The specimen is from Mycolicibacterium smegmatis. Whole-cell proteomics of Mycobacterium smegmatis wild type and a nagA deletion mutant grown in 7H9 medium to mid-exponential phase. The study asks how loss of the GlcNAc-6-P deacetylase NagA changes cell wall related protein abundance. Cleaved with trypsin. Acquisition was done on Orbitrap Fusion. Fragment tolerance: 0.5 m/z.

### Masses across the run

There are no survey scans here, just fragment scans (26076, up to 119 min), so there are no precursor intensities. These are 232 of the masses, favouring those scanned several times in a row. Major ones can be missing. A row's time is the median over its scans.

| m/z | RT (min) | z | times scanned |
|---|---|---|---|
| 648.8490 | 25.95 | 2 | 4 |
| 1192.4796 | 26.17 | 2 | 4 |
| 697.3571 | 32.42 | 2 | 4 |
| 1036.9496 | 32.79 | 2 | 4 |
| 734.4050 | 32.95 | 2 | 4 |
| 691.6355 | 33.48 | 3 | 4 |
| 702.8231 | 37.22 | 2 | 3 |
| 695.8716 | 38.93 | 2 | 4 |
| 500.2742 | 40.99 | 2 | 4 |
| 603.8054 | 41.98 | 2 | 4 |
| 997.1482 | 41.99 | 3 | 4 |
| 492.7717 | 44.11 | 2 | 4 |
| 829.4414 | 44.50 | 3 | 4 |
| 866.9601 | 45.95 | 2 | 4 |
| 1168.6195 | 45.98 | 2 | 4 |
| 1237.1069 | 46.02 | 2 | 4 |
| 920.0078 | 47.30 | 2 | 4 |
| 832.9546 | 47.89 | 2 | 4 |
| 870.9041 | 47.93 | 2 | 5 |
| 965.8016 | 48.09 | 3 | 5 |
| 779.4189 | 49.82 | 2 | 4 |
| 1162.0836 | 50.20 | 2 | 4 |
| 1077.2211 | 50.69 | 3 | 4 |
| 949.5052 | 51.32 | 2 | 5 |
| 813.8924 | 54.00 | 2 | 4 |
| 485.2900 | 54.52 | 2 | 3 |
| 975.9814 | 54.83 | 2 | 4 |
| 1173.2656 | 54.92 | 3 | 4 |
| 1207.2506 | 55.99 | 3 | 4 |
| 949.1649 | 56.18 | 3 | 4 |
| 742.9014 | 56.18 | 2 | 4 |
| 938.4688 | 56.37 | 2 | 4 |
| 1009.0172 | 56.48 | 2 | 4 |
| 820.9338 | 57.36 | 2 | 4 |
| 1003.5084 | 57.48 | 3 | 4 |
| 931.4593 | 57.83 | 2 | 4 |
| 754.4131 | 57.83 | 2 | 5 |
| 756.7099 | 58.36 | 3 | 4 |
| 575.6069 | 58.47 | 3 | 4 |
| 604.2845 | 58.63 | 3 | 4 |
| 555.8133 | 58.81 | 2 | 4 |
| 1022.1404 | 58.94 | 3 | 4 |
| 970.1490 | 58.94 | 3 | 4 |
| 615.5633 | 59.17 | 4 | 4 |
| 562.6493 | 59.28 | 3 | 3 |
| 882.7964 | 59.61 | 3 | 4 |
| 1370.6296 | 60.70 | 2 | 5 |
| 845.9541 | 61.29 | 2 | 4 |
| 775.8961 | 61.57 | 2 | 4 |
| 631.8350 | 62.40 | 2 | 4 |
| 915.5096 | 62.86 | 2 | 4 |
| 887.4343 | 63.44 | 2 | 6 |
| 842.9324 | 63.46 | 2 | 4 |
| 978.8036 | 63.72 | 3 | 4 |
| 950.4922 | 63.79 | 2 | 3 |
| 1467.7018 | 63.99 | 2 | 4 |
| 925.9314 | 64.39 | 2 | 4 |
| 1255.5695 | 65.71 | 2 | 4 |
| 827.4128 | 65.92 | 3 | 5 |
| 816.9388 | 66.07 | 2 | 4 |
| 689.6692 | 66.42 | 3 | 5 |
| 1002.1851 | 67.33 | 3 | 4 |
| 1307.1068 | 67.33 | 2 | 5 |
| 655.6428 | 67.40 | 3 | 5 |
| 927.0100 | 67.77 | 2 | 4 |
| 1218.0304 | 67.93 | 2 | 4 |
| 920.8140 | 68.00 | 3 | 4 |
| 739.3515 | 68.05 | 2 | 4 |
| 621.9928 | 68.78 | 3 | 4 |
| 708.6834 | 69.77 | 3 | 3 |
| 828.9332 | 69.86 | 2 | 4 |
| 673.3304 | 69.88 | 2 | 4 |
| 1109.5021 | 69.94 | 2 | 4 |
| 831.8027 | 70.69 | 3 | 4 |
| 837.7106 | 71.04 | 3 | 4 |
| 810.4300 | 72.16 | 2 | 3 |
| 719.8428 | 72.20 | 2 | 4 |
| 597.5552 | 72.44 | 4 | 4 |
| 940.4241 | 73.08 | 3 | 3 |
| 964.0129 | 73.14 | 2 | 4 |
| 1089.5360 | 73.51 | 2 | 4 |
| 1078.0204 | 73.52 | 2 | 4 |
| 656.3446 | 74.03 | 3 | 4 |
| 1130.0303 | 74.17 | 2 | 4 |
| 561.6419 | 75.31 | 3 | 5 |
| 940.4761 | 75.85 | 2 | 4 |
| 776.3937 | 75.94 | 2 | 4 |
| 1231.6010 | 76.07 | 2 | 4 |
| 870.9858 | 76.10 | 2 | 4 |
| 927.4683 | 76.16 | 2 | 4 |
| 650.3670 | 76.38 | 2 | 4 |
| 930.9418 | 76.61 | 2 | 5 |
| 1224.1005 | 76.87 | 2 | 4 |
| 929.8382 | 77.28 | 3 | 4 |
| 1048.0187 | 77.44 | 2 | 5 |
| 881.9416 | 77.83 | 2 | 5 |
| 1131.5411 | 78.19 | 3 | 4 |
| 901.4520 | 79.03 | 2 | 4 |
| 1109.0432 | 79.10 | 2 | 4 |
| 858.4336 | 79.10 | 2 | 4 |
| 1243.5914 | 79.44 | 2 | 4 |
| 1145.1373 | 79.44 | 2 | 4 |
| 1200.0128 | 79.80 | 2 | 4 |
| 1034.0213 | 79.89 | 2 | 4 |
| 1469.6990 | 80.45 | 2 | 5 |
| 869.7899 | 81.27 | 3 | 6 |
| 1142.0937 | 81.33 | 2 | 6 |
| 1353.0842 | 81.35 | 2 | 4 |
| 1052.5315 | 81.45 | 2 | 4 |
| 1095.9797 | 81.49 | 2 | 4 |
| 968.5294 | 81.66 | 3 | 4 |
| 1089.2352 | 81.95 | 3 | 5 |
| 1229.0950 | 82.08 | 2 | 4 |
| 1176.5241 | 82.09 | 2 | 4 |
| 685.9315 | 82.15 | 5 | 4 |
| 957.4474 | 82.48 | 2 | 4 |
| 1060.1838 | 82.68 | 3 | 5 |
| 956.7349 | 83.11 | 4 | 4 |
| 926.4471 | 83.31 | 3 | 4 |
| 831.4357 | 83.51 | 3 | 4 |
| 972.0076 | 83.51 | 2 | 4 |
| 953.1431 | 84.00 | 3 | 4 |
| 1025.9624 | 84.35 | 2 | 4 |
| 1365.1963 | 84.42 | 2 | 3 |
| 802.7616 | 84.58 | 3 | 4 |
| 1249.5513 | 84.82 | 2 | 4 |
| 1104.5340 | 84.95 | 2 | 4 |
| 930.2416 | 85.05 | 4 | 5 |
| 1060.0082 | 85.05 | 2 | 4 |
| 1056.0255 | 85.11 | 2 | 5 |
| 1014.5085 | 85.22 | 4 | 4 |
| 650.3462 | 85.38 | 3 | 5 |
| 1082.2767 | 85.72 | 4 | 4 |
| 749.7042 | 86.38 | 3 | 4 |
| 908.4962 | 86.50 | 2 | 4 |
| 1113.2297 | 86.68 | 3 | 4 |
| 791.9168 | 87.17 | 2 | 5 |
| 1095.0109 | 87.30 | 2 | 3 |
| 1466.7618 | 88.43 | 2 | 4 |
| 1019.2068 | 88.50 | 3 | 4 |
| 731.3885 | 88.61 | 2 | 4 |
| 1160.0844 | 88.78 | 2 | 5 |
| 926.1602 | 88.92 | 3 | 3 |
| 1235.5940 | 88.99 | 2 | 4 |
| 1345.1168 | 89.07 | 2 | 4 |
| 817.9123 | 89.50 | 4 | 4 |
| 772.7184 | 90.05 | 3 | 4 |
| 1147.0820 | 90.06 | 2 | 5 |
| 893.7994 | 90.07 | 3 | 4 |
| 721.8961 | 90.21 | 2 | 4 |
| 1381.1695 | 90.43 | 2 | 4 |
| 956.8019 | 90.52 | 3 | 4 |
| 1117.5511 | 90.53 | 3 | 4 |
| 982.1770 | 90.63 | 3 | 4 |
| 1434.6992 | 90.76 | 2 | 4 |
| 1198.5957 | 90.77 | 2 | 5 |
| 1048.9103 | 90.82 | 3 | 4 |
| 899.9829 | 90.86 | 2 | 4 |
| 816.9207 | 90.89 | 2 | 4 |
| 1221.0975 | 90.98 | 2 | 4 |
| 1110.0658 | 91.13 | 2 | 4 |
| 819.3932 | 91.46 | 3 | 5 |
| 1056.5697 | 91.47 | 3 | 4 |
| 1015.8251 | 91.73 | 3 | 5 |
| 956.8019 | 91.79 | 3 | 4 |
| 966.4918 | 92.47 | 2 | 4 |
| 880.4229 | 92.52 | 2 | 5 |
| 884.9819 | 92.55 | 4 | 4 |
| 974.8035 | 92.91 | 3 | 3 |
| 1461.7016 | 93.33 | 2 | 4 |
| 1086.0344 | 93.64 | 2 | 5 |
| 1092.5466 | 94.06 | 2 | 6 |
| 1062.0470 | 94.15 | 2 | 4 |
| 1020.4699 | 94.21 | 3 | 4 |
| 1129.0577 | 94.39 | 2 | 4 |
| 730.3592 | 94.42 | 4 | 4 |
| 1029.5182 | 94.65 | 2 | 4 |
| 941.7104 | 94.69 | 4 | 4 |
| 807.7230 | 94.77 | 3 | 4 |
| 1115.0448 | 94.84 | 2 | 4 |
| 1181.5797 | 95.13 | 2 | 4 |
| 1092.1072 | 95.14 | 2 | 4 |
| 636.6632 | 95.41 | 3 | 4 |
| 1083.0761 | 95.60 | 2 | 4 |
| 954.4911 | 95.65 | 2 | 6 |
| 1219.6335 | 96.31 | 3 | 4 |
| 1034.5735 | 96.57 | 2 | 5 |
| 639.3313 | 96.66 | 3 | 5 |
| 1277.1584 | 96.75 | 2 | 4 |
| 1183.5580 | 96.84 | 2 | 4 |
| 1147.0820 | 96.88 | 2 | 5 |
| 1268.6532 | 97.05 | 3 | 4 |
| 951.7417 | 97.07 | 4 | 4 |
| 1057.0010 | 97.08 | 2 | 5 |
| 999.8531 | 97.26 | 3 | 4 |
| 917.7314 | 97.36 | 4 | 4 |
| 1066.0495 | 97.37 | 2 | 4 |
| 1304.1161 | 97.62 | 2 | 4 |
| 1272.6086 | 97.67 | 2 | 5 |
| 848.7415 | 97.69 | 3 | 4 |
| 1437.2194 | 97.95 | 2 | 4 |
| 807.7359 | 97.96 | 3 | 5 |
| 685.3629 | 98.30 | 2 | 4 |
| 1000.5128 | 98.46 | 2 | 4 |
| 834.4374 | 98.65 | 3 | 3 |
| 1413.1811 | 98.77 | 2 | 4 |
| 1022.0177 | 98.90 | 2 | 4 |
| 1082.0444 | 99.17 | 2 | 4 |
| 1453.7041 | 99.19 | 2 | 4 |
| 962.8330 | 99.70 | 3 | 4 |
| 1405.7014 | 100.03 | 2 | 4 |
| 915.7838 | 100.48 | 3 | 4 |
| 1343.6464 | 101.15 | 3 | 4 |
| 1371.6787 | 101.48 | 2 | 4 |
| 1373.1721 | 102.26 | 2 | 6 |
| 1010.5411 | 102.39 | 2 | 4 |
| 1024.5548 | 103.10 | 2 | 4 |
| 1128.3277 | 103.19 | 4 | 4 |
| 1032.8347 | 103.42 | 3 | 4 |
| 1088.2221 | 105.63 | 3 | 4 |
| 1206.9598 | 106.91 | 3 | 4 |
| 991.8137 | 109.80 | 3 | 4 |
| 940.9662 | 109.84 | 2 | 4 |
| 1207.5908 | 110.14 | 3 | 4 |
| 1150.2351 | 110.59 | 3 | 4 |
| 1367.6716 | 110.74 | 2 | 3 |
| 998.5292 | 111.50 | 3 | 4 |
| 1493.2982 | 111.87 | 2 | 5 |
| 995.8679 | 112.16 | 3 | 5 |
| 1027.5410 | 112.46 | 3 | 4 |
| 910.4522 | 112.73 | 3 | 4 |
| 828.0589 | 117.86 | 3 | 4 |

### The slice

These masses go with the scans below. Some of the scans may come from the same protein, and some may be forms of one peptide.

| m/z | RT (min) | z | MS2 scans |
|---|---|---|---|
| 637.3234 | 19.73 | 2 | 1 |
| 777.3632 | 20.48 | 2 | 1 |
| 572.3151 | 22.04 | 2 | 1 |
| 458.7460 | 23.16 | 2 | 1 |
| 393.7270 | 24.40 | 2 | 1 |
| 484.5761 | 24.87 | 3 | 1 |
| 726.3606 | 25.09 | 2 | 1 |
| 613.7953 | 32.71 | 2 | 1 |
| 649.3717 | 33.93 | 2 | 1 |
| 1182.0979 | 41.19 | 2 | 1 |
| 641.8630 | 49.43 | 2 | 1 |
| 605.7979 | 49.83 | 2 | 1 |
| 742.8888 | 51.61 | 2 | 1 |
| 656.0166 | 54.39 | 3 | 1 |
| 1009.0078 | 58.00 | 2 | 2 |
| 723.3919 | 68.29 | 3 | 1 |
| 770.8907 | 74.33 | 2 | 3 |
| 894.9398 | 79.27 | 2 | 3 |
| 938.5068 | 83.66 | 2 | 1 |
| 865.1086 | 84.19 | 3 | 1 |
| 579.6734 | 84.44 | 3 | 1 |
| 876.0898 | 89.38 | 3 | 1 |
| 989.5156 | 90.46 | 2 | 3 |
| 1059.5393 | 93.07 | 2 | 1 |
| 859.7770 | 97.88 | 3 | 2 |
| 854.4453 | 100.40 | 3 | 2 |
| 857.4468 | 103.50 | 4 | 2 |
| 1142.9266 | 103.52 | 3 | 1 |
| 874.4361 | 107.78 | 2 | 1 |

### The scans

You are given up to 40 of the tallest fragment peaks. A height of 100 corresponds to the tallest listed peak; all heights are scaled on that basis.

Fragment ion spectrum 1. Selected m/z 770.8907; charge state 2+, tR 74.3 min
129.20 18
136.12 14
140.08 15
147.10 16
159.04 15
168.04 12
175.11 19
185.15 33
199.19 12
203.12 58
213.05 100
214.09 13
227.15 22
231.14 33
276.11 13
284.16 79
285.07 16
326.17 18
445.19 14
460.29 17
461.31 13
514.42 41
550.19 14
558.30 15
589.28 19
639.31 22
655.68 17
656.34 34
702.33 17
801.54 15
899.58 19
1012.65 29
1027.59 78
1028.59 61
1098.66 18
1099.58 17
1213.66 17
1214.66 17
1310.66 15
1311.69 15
Proposed peptide: TEPDAPEVIEAIEK
Probability correct: 99%
From: Glutathione peroxidase (MSMEI_5679, I7GFS6)
Annotated peaks: y1-H2O 129.20, y1 147.10, a2 203.12, b2-H2O 213.05, b2 231.14, y2 276.11, y4 460.29, y9++ 514.42, y5 589.28, y12++ 656.34, y6 702.33, y7 801.54, y9 1027.59, y9 isotope 1028.59, y10 1098.66, y11 1213.66, y12 1310.66

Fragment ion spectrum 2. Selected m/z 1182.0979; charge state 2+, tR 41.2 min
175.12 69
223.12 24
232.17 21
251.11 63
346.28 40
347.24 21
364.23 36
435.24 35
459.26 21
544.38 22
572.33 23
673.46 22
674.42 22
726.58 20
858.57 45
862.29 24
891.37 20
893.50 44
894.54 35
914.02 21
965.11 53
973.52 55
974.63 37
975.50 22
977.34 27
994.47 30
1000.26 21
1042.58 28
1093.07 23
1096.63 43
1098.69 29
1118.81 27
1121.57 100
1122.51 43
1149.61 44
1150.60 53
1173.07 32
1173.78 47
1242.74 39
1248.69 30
Proposed peptide: HLLAHTSGVAMNSADTVAQVGQR
Probability correct: 90%
From: Beta-lactamase (MSMEI_4237, I7FPQ1)
Annotated peaks: y1 175.12, a2 223.12, b2 251.11, b3-H2O 346.28, b3 364.23, b4 435.24, y4 459.26, a5 544.38, b5 572.33, b6 673.46, y8 858.57, y19++ 965.11, y9 973.52, y9 isotope 974.63, precursor-H2O++ 1173.07

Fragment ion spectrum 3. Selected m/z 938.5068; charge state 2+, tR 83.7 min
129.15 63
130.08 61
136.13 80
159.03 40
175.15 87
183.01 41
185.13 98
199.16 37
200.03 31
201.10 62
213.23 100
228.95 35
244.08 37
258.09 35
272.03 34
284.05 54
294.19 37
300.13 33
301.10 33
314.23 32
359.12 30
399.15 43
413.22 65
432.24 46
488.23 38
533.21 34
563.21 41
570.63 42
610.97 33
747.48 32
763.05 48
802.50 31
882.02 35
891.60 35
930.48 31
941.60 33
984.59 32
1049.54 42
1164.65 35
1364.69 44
Proposed peptide: VLAEVTVDSAEAQGVIFK
Probability correct: 99%
From: Arylsulfatase AtsA (atsA, I7G5N7)
Annotated peaks: y1-H2O 129.15, a2 185.13, b2 213.23, b3 284.05, y2 294.19, b4 413.22, y4-H2O 488.23, y5 563.21, y8 891.60, y10 1049.54, y11 1164.65, y13 1364.69

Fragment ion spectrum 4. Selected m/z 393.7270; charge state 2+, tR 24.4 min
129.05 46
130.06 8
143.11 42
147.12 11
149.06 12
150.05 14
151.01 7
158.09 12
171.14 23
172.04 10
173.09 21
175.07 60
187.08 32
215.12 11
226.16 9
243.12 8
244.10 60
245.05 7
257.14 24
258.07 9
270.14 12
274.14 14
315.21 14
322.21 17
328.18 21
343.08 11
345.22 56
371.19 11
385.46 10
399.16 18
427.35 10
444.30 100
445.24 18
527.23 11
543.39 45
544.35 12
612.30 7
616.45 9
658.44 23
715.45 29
Proposed peptide: ASALTAPR
Probability correct: 60%
Lower-ranked matches: AVAELQR 5%
From: Caib/baif family protein (MSMEG_1903, A0QTN1), if the peptide is right
Annotated peaks (first sequence): y1-NH3 158.09, y1 175.07, y3 or b4 343.08, y4 444.30, y4 isotope 445.24, b7 612.30, y7 715.45

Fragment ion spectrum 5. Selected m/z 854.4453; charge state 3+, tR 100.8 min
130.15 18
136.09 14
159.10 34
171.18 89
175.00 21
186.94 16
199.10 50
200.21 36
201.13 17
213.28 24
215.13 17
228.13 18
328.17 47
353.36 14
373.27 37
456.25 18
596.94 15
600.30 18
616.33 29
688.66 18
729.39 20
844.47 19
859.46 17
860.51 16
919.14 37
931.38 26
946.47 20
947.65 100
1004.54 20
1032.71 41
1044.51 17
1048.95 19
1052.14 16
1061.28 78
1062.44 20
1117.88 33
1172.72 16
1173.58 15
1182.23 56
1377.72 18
Proposed peptide: VVELGGIGPGPHAAMMLSDLGADVVR
Probability correct: 99%
From: Alpha-methylacyl-CoA racemase (far, I7G8P8)
Annotated peaks: a2 171.18, y1 175.00, b2 199.10, b3 328.17, y3 373.27, y6 616.33, y7 729.39, y8 844.47, b18++ 859.46, y18++ 919.14, y9 931.38, y19++ 947.65, y21++ 1032.71, y10 1044.51, y22-H2O++ 1052.14, y22++ 1061.28, y23++ 1117.88, y24++ 1182.23, y13 1377.72

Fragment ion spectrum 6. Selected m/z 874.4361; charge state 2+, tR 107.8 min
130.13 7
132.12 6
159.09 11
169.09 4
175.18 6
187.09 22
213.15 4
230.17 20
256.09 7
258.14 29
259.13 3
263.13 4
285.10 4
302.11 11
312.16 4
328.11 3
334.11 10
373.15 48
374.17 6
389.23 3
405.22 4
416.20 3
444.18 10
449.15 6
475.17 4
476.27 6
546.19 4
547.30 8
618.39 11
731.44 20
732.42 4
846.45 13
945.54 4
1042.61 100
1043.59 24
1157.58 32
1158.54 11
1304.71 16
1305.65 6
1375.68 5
Proposed peptide: AWDAFDPVDLAASLTR
Probability correct: 99%
From: Tetratricopeptide TPR_2 (MSMEI_3492, I7FER1)
Annotated peaks: imm(W) 159.09, y1 175.18, a2 230.17, b2 258.14, b3 373.15, b3 isotope 374.17, y3 389.23, a4 416.20, b4 444.18, y4 476.27, y5 547.30, y6 618.39, y7 731.44, y7 isotope 732.42, y8 846.45, y9 945.54, y10 1042.61, y10 isotope 1043.59, y11 1157.58, y11 isotope 1158.54, y12 1304.71, y12 isotope 1305.65, y13 1375.68

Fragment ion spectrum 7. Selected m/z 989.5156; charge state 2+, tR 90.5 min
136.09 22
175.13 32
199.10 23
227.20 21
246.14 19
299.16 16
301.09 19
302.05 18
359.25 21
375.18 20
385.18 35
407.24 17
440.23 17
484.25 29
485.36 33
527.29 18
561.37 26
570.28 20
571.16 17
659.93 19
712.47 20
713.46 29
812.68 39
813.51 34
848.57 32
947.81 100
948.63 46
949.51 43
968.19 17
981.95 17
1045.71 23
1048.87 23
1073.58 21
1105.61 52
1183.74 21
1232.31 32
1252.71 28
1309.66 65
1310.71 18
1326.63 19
Proposed peptide: LLGGADAAGFGVTSTVSDLAR
Probability correct: 99%
From: Beta-lactamase (MSMEI_4237, I7FPQ1)
Annotated peaks: y1 175.13, a2 199.10, b2 227.20, y2 246.14, y3 359.25, b6 527.29, y5 561.37, a7 570.28, y8 848.57, y11 1105.61, y12 1252.71, y13 1309.66, y13 isotope 1310.71

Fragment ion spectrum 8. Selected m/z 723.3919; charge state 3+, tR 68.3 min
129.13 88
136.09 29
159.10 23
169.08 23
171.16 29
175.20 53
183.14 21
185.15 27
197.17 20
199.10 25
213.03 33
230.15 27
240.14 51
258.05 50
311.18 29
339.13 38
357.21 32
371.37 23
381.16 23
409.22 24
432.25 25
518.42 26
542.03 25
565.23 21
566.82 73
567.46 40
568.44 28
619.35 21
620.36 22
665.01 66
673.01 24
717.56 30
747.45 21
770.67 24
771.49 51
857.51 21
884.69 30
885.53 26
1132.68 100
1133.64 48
Proposed peptide: EQVLSAPDPVPLGHHIFGVR
Probability correct: 90%
From: Arylsulfatase AtsA (atsA, I7G5N7)
Annotated peaks: y1 175.20, a2 230.15, b2-H2O or y4++ 240.14, b2 258.05, b3-H2O 339.13, b3 357.21, y9++ 518.42, y10++ 566.82, y12++ 665.01, precursor-H2O+++ 717.56, y10 1132.68

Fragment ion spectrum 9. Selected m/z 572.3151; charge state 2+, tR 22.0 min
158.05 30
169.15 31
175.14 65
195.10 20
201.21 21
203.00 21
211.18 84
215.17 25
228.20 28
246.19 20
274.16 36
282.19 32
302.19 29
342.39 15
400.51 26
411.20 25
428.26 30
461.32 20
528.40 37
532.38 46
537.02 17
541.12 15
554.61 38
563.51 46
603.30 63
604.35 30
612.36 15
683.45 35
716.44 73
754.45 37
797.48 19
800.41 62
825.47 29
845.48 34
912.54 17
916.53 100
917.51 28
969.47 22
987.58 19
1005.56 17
Proposed peptide: ARAELAAAASGR
Probability correct: 99%
From: Tetratricopeptide TPR_2 (MSMEI_3492, I7FER1)
Annotated peaks: y1-NH3 158.05, y1 175.14, b2-NH3 211.18, y2-NH3 215.17, b2 228.20, b3-NH3 282.19, y3-NH3 or y7++ 302.19, b7++ 342.39, b4-NH3 411.20, b4 428.26, y5 461.32, y6 532.38, y11++ 537.02, precursor-H2O++ 563.51, y7 603.30, y7 isotope 604.35, b6 612.36, b7 683.45, y8 716.44, b8 754.45, a9 797.48, b9 825.47, y9 845.48, b10 912.54, y10 916.53, y10 isotope 917.51, b11 969.47

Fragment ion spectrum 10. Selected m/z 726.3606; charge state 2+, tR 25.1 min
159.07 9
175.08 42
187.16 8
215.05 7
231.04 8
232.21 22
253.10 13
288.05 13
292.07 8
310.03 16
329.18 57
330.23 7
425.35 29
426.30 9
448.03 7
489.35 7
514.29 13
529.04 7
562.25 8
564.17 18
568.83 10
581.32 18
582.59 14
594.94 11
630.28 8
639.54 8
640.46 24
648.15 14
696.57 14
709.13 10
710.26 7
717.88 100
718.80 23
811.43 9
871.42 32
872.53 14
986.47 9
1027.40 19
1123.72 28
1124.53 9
Proposed peptide: RGDHDVAFEHLR
Probability correct: 95%
Lower-ranked matches: GDHDVAFEHLRR 5%
From: Tetratricopeptide TPR_2 (MSMEI_3492, I7FER1)
Annotated peaks (first sequence): y1 175.08, y2 288.05, b3 329.18, y3 425.35, y3 isotope 426.30, b4-H2O 448.03, b9++ 514.29, y9++ 562.25, b5-NH3 564.17, b5 581.32, b11-H2O++ 630.28, y7 871.42, y7 isotope 872.53, y8 986.47, b9 1027.40, y9 1123.72, y9 isotope 1124.53

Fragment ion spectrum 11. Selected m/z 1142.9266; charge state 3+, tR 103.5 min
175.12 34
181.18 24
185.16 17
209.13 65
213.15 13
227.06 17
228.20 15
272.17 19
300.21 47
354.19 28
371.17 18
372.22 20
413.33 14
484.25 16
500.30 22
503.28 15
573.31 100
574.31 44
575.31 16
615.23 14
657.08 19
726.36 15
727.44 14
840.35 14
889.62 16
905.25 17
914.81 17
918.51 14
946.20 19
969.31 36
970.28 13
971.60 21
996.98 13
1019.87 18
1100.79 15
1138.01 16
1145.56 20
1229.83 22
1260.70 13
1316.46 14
Proposed peptide: HAYGALLLEQGRVEEAAQVYAADLGLDPTLSR
Probability correct: 90%
From: Tetratricopeptide TPR_2 (MSMEI_3492, I7FER1)
Annotated peaks: y1 175.12, a2 181.18, b2 209.13, b3-H2O 354.19, b3 372.22, b5 500.30, y5 573.31, y5 isotope 574.31, b7 726.36, b17++ 905.25, b18++ 969.31, y9 971.60, y21++ 1138.01

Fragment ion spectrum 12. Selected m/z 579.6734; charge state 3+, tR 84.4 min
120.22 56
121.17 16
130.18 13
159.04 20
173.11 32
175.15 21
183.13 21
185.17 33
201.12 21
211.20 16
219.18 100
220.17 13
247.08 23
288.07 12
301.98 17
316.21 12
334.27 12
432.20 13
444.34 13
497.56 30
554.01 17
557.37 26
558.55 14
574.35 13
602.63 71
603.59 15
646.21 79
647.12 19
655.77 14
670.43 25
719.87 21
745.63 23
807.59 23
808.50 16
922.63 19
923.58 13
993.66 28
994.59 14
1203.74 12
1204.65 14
Proposed peptide: FVSLSPIADHIIVVAR
Probability correct: 99%
From: Acyl-[acyl-carrier-protein] dehydrogenase MbtN (mbtN, I7FZF6)
Annotated peaks: imm(F) 120.22, y3++ 173.11, y1 175.15, a2 219.18, b2 247.08, b3-H2O 316.21, b3 334.27, y4 444.34, y9++ 497.56, y10++ 554.01, y5 557.37, y11++ 602.63, y12++ 646.21, y6 670.43, y7 807.59, y7 isotope 808.50, y8 922.63, y8 isotope 923.58, y9 993.66, y9 isotope 994.59, y11 1203.74

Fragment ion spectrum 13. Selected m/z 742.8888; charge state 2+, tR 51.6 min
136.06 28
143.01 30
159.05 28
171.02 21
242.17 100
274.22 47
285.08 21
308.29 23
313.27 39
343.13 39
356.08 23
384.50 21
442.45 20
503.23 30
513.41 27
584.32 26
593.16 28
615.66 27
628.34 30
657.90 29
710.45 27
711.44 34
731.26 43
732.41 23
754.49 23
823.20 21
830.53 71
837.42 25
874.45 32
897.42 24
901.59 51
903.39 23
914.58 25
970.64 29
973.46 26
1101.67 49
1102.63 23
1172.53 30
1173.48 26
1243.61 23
Proposed peptide: AAVAAEAAVVENDVR
Probability correct: 99%
From: CsbD-like protein (MSMEI_1907, I7G6X8)
Annotated peaks: b2 143.01, b3 242.17, y2 274.22, a4 285.08, b4 313.27, y8-H2O++ 442.45, y4 503.23, b6 513.41, b7 584.32, y6 731.26, y6 isotope 732.41, b9 754.49, y7 830.53, y8 901.59, y10 1101.67, y10 isotope 1102.63, y11 1172.53, y11 isotope 1173.48, y12 1243.61

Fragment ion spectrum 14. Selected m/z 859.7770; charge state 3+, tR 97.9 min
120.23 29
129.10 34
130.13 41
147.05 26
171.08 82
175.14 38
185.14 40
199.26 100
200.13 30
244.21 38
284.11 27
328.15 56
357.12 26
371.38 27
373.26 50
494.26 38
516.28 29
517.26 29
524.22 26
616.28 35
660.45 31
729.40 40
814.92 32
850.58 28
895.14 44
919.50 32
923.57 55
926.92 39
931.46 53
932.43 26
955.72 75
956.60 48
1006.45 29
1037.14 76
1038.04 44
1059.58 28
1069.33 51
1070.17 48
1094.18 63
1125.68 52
Proposed peptide: VVELGGIGPGPHAAM[+15.9949]MLSDLGADVVR
Probability correct: 45%
Lower-ranked matches: VVELGGIGPGPHAAMM[+15.9949]LSDLGADVVR 45%
From: Alpha-methylacyl-CoA racemase (far, I7G8P8)
Annotated peaks (first sequence): a2 171.08, y1 175.14, b2 199.26, b3 328.15, y3 373.26, y6 616.28, y7 729.40, b17-H2O++ 814.92, y18++ 926.92, y9 931.46, y9 isotope 932.43, y19++ 955.72, y22++ 1069.33, b23-H2O++ 1094.18, y23++ 1125.68

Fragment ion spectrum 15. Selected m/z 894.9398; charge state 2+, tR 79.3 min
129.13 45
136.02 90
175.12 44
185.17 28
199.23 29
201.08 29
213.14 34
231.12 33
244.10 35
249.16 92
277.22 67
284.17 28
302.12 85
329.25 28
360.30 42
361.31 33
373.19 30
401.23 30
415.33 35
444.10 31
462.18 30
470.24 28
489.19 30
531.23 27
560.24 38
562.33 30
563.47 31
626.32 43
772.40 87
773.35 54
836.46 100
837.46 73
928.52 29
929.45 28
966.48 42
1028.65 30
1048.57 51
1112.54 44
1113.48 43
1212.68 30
Proposed peptide: YLTEAVFEPLGM[+15.9949]STSK
Probability correct: 90%
From: Beta-lactamase (MSMEI_4237, I7FPQ1)
Annotated peaks: y1-H2O 129.13, a2 249.16, b2 277.22, b3-H2O 360.30, b4-H2O 489.19, b5-H2O 560.24, y6 626.32, y8 836.46, y10 1112.54

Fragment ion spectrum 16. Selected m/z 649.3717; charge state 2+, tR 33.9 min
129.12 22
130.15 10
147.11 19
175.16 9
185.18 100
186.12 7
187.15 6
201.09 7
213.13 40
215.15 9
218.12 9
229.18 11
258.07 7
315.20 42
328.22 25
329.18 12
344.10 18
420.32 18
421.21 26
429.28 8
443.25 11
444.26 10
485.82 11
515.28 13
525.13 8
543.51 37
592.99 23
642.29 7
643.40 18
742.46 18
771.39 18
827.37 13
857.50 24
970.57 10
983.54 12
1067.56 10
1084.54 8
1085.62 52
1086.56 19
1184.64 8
Proposed peptide: IVDLDVKAEPAK
Probability correct: 99%
From: Alpha-methylacyl-CoA racemase (far, I7G8P8)
Annotated peaks: y1-H2O 129.12, y1 147.11, a2 185.18, y2-NH3 201.09, b2 213.13, y2 218.12, y3 315.20, b3 328.22, y8-H2O++ 420.32, y8++ 429.28, y4 444.26, y9++ 485.82, y5 515.28, y10++ 543.51, y11++ 592.99, y6 643.40, y7 742.46, y8 857.50, y9 970.57, b9 983.54, y10-H2O 1067.56, y10 1085.62, y10 isotope 1086.56, y11 1184.64

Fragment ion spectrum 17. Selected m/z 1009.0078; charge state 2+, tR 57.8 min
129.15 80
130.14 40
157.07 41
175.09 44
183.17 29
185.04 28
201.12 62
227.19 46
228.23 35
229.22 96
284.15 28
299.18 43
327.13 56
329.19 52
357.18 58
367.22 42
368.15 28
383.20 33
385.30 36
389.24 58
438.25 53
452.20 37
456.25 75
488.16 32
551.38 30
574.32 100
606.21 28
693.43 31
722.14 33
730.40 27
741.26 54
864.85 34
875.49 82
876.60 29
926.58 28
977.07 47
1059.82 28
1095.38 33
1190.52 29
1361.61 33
Proposed peptide: EVVGAVTGNDSLTAEGQLEK
Probability correct: 90%
From: CsbD-like protein (MSMEI_1907, I7G6X8)
Annotated peaks: y1-H2O 129.15, a2 201.12, b2 229.22, a4 357.18, b4-H2O 367.22, b4 385.30, y3 389.24, b5-H2O 438.25, b5 456.25, y5 574.32, y8 875.49, y8 isotope 876.60, y11 1190.52, y13 1361.61

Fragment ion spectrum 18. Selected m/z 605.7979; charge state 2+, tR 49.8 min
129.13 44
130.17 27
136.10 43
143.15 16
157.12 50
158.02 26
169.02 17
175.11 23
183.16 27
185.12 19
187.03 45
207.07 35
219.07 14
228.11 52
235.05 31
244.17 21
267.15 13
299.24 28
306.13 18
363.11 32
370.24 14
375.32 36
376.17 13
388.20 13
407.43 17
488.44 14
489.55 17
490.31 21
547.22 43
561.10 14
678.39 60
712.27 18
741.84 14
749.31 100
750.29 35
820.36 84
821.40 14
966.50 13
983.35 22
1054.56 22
Proposed peptide: GVAYAAMGDLSR
Probability correct: 99%
From: Tetratricopeptide TPR_2 (MSMEI_3492, I7FER1)
Annotated peaks: a2 129.13, imm(Y) 136.10, b2 157.12, y1 175.11, b3 228.11, y2-H2O 244.17, a4 363.11, y3 375.32, y3 isotope 376.17, y4 490.31, y5 547.22, y6 678.39, y7 749.31, y7 isotope 750.29, y8 820.36, y8 isotope 821.40, y9-NH3 966.50, y9 983.35, y10 1054.56

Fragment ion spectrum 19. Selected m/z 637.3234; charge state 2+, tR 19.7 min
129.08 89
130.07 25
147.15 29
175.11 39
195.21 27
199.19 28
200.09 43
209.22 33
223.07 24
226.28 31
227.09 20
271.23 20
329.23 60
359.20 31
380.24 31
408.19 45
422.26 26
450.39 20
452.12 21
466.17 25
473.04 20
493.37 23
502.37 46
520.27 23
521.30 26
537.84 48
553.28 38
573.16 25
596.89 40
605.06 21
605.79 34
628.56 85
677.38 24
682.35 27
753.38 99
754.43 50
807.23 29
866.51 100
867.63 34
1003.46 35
Proposed peptide: AQAHLAESHPGR
Probability correct: 99%
From: DUF1059 domain-containing protein (MSMEI_5021, I7FJG2)
Annotated peaks: y1 175.11, b2 200.09, b3 271.23, y3 329.23, a4 380.24, b4 408.19, y4 466.17, a5 or y9-H2O++ 493.37, y9++ 502.37, b5 521.30, y10++ 537.84, y5 553.28, precursor-H2O++ 628.56, y6 682.35, y7 753.38, y7 isotope 754.43, y8 866.51, y8 isotope 867.63, y9 1003.46

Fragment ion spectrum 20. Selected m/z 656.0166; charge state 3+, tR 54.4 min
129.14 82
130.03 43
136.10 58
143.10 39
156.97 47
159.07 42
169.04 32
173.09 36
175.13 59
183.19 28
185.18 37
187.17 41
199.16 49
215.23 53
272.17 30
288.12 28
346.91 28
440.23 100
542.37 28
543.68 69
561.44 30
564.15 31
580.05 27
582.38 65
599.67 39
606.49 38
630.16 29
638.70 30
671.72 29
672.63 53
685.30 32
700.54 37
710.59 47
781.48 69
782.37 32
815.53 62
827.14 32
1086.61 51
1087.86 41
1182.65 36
Proposed peptide: ERSTLIDVDGVAQAAPAPR
Probability correct: 99%
From: Alpha-methylacyl-CoA racemase (far, I7G8P8)
Annotated peaks: y1 175.13, b3++ 187.17, y2 272.17, y7-H2O++ 346.91, y4 440.23, b10++ 543.68, y6 582.38, b6 700.54, y7 710.59, y8 781.48, y8 isotope 782.37, b7 815.53, b10 1086.61

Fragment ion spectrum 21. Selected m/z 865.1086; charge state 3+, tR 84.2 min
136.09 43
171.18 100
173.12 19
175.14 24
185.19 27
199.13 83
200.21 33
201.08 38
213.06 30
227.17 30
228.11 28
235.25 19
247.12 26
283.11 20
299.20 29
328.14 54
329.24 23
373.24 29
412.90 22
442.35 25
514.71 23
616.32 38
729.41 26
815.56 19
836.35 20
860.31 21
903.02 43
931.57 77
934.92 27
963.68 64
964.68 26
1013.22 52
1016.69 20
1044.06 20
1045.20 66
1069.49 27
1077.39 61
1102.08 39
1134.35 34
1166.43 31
Compared with scan 5, the neutral mass is about 31.99 Da heavier. Recurring here: scan 5's b2, b3, y1, y3, y6, y7 and y9. Shifted by that mass, divided by the ion's charge: scan 5's y18++ to 934.92, y19++ to 963.68, y22++ to 1077.39.
Proposed peptide: VVELGGIGPGPHAAM[+15.9949]M[+15.9949]LSDLGADVVR
Probability correct: 90%
From: Alpha-methylacyl-CoA racemase (far, I7G8P8)
Annotated peaks: a2 171.18, y1 175.14, b2 199.13, b3 328.14, y3 373.24, y6 616.32, y7 729.41, y9 931.57, y18++ 934.92, y19++ 963.68, y22++ 1077.39, b23-H2O++ 1102.08

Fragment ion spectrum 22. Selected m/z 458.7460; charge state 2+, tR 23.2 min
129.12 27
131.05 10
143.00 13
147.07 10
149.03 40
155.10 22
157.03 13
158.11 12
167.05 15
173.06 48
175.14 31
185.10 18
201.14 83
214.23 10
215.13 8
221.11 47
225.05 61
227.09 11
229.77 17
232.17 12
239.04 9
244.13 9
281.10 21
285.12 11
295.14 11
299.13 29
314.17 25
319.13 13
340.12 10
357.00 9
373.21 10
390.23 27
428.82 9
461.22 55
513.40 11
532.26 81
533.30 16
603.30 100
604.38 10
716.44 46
Relative to scan 9, the neutral mass is about 227.14 Da lighter. The peaks in common include that scan's y1, y5, y6, y7 and y8. Shifted by that mass: scan 9's b4 to 201.14 (b2 here).
Proposed peptide: AELAAAASGR
Probability correct: 99%
From: Tetratricopeptide TPR_2 (MSMEI_3492, I7FER1)
Annotated peaks: y1-H2O 157.03, a2 173.06, y1 175.14, b2 201.14, y2-H2O 214.23, y2 232.17, b3 314.17, y3 319.13, y4-NH3 373.21, y4 390.23, y5 461.22, y6 532.26, y6 isotope 533.30, y7 603.30, y7 isotope 604.38, y8 716.44

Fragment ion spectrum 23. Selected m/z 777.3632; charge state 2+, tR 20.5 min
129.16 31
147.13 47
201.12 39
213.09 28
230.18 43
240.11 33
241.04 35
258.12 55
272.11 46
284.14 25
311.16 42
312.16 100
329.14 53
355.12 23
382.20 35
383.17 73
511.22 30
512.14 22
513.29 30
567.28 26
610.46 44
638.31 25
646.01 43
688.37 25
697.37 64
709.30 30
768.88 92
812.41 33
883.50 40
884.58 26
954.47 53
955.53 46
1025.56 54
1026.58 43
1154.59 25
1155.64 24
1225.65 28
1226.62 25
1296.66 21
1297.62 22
Proposed peptide: QEAAEAAADHQDAVK
Probability correct: 99%
From: CsbD-like protein (MSMEI_1907, I7G6X8)
Annotated peaks: y1-H2O 129.16, y1 147.13, a2 230.18, b2-H2O 240.11, b2-NH3 241.04, b2 258.12, b3-H2O 311.16, b3-NH3 312.16, b3 329.14, b4-H2O 382.20, b4-NH3 383.17, b5-H2O 511.22, y10++ 513.29, y6 697.37, y7 812.41, y8 883.50, y8 isotope 884.58, y9 954.47, y10 1025.56, y10 isotope 1026.58, y11 1154.59, y12 1225.65, y12 isotope 1226.62, y13 1296.66

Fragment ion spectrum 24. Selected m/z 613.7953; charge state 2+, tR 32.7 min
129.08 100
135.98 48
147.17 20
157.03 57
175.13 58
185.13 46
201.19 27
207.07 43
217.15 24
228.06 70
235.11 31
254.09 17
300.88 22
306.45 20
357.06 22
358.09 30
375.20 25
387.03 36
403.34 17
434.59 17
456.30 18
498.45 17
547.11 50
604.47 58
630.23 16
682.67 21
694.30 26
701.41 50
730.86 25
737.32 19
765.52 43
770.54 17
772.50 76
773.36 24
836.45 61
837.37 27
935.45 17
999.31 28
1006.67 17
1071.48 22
Relative to scan 18, this peptide measures about 15.99 Da heavier. Recurring here: that scan's b2, b3, y1, y3 and y5. Shifted by that mass: scan 18's y6 to 694.30, y7 to 765.52, y8 to 836.45, y9 to 999.31.
Proposed peptide: GVAYAAM[+15.9949]GDLSR
Probability correct: 99%
From: Tetratricopeptide TPR_2 (MSMEI_3492, I7FER1)
Annotated peaks: a2 129.08, imm(Y) 135.98, b2 157.03, y1 175.13, b3 228.06, y3-NH3 358.09, y3 375.20, y5 547.11, precursor-H2O++ 604.47, y6 694.30, b8 737.32, y7 765.52, y8 836.45, y8 isotope 837.37, y9 999.31

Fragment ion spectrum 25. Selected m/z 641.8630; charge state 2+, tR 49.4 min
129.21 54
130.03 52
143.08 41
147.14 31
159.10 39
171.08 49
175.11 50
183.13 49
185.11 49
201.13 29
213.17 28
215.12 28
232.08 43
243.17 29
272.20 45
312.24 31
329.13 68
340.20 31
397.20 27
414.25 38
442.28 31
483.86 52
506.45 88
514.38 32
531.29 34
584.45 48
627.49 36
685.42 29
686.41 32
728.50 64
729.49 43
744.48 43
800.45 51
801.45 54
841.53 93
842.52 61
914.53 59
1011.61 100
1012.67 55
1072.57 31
Proposed peptide: AVTPIDTPLQAR isolated at M+1
Probability correct: 90%
Lower-ranked matches: AVILM[+15.9949]ALDAPPR 5%
From: Acyl-coenzyme A thioesterase THEM4 (MSMEG_0760, A0QQH8)
Annotated peaks (first sequence): a2 143.08, b2 171.08, y1 175.11, b3 272.20, y5 584.45, y6 685.42, y7 800.45

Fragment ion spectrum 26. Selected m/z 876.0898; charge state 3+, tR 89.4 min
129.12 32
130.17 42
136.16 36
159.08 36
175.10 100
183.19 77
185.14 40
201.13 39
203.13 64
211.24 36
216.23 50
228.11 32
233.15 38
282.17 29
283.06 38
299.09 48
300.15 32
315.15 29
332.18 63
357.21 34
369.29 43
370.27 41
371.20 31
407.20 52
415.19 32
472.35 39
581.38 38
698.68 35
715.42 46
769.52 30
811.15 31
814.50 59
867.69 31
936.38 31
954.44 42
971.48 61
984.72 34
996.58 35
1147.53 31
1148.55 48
Proposed peptide: LGGPQTYNHYPIGWAMAFNTPYK
Probability correct: 60%
From: Arylsulfatase AtsA (atsA, I7G5N7), if the peptide is right
Annotated peaks: y1-H2O 129.12, imm(Y) 136.16, imm(W) 159.08, b3 228.11, y3 407.20, y6 769.52, y8 971.48

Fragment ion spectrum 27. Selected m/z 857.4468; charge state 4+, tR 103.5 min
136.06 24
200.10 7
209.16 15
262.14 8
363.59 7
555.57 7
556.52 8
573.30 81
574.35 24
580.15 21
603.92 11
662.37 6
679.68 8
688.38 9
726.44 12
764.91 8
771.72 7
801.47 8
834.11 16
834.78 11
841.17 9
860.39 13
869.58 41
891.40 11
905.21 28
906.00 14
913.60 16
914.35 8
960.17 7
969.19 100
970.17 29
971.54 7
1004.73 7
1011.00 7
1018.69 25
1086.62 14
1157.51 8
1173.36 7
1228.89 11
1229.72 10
The same neutral mass as scan 11, in a different charge state and at about the same time. The peaks in common include scan 11's b2, b7, b17++, b18++, y5 and y9.
Proposed peptide: HAYGALLLEQGRVEEAAQVYAADLGLDPTLSR
Probability correct: 99%
From: Tetratricopeptide TPR_2 (MSMEI_3492, I7FER1)
Annotated peaks: imm(Y) 136.06, b2 209.16, y2 262.14, b7++ 363.59, y5 573.30, y5 isotope 574.35, b16+++ 580.15, b17+++ 603.92, b19+++ 679.68, y6 688.38, b7 726.44, y7 801.47, b15++ 834.11, b16-H2O++ 860.39, b16++ 869.58, b17++ 905.21, b18-H2O++ 960.17, b18++ 969.19, y9 971.54, b19++ 1018.69, y10 1086.62, b23++ 1228.89

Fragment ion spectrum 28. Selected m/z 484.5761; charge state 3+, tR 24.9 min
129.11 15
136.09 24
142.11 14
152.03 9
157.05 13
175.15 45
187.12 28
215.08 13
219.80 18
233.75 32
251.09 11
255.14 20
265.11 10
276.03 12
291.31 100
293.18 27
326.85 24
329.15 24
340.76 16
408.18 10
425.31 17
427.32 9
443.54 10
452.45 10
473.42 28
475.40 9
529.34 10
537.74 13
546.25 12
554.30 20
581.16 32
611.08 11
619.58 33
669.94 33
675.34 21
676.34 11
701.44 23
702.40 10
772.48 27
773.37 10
Same neutral mass as scan 10, in a different charge state and at about the same time. Shared peaks include scan 10's b3, b5, y1 and y3.
Proposed peptide: RGDHDVAFEHLR
Probability correct: 99%
From: Tetratricopeptide TPR_2 (MSMEI_3492, I7FER1)
Annotated peaks: a1 129.11, y1 175.15, b4++ 233.75, b5++ or y7+++ 291.31, b3 329.15, b6++ 340.76, y3 425.31, y4 554.30, b5 581.16, y10++ 619.58, y5 701.44, y5 isotope 702.40, y6 772.48, y6 isotope 773.37

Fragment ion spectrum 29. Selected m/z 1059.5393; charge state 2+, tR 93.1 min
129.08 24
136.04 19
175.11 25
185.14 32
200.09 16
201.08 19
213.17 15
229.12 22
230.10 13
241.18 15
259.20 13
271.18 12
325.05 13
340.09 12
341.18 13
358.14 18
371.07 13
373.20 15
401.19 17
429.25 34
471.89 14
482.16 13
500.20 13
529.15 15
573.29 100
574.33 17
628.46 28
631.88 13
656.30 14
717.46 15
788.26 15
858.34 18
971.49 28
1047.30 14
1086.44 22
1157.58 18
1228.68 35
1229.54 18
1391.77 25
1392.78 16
Relative to scan 11, this peptide measures about 1308.69 Da lighter. Recurring here: scan 11's y1, y5 and y9.
Proposed peptide: VEEAAQVYAADLGLDPTLSR
Probability correct: 99%
From: Tetratricopeptide TPR_2 (MSMEI_3492, I7FER1)
Annotated peaks: imm(Y) 136.04, y1 175.11, a2 201.08, b2 229.12, b3-H2O 340.09, b3 358.14, a4 401.19, b4 429.25, b5-H2O 482.16, b5 500.20, y5 573.29, y5 isotope 574.33, b6 628.46, y8 858.34, y9 971.49, y10 1086.44, y11 1157.58, y12 1228.68, y12 isotope 1229.54, y13 1391.77, y13 isotope 1392.78

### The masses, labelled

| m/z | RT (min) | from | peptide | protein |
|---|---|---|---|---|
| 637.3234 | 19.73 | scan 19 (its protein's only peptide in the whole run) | AQAHLAESHPGR | DUF1059 domain-containing protein (I7FJG2) (rests on one peptide) |
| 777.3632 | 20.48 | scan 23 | QEAAEAAADHQDAVK | CsbD-like protein (I7G6X8) |
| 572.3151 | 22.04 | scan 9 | ARAELAAAASGR | Tetratricopeptide TPR_2 (I7FER1) |
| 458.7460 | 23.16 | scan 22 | AELAAAASGR | Tetratricopeptide TPR_2 (I7FER1) |
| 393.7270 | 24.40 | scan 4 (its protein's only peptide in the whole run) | ASALTAPR (uncertain) | Caib/baif family protein (A0QTN1), if the peptide is right (rests on one peptide) |
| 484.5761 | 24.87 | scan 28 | RGDHDVAFEHLR | Tetratricopeptide TPR_2 (I7FER1) |
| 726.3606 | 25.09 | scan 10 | RGDHDVAFEHLR | Tetratricopeptide TPR_2 (I7FER1) |
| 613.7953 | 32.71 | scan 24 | GVAYAAM[+15.9949]GDLSR | Tetratricopeptide TPR_2 (I7FER1) |
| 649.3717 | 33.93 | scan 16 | IVDLDVKAEPAK | far |
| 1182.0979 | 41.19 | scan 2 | HLLAHTSGVAMNSADTVAQVGQR | Beta-lactamase (I7FPQ1) |
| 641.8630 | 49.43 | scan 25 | AVTPIDTPLQAR isolated at M+1 | Acyl-coenzyme A thioesterase THEM4 (A0QQH8) |
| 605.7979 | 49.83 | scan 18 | GVAYAAMGDLSR | Tetratricopeptide TPR_2 (I7FER1) |
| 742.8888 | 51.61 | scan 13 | AAVAAEAAVVENDVR | CsbD-like protein (I7G6X8) |
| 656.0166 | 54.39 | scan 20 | ERSTLIDVDGVAQAAPAPR | far |
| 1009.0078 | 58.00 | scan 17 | EVVGAVTGNDSLTAEGQLEK | CsbD-like protein (I7G6X8) |
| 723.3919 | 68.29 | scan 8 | EQVLSAPDPVPLGHHIFGVR | atsA |
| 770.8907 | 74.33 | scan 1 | TEPDAPEVIEAIEK | Glutathione peroxidase (I7GFS6) |
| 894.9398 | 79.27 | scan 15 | YLTEAVFEPLGM[+15.9949]STSK | Beta-lactamase (I7FPQ1) |
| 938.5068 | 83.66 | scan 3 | VLAEVTVDSAEAQGVIFK | atsA |
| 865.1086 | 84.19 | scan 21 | VVELGGIGPGPHAAM[+15.9949]M[+15.9949]LSDLGADVVR | far |
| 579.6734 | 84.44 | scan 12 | FVSLSPIADHIIVVAR | mbtN |
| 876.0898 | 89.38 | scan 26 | LGGPQTYNHYPIGWAMAFNTPYK (uncertain) | atsA, if the peptide is right |
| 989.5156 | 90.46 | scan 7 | LLGGADAAGFGVTSTVSDLAR | Beta-lactamase (I7FPQ1) |
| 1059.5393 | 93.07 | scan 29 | VEEAAQVYAADLGLDPTLSR | Tetratricopeptide TPR_2 (I7FER1) |
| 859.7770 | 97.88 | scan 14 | VVELGGIGPGPHAAM[+15.9949]MLSDLGADVVR (site uncertain) | far |
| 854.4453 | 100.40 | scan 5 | VVELGGIGPGPHAAMMLSDLGADVVR | far |
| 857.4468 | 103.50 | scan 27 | HAYGALLLEQGRVEEAAQVYAADLGLDPTLSR | Tetratricopeptide TPR_2 (I7FER1) |
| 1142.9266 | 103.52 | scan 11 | HAYGALLLEQGRVEEAAQVYAADLGLDPTLSR | Tetratricopeptide TPR_2 (I7FER1) |
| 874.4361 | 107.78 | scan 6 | AWDAFDPVDLAASLTR | Tetratricopeptide TPR_2 (I7FER1) |

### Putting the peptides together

- Scans 2, 7 and 15: 3 peptides of Beta-lactamase (MSMEI_4237, I7FPQ1). These scans cover residues 77-99 and 125-161 of its 277 residues.
- Scans 3 and 8: 2 peptides of Arylsulfatase AtsA (atsA, I7G5N7). These scans cover residues 625-642 and 670-689 of its 786 residues. Scan 26 may belong here too.
- Scans 5, 14, 16, 20 and 21: 3 peptides of Alpha-methylacyl-CoA racemase (far, I7G8P8). These scans cover residues 12-37, 60-71 and 317-335 of its 360 residues.
- Scans 6, 9, 10, 11, 18, 22, 24, 27, 28 and 29: 7 peptides of Tetratricopeptide TPR_2 (MSMEI_3492, I7FER1). These scans cover residues 94-121, 394-405, 450-461 and 484-515 of its 577 residues.
- Scans 13, 17 and 23: 3 peptides of CsbD-like protein (MSMEI_1907, I7G6X8). These scans cover residues 62-81, 120-134 and 183-197 of its 227 residues.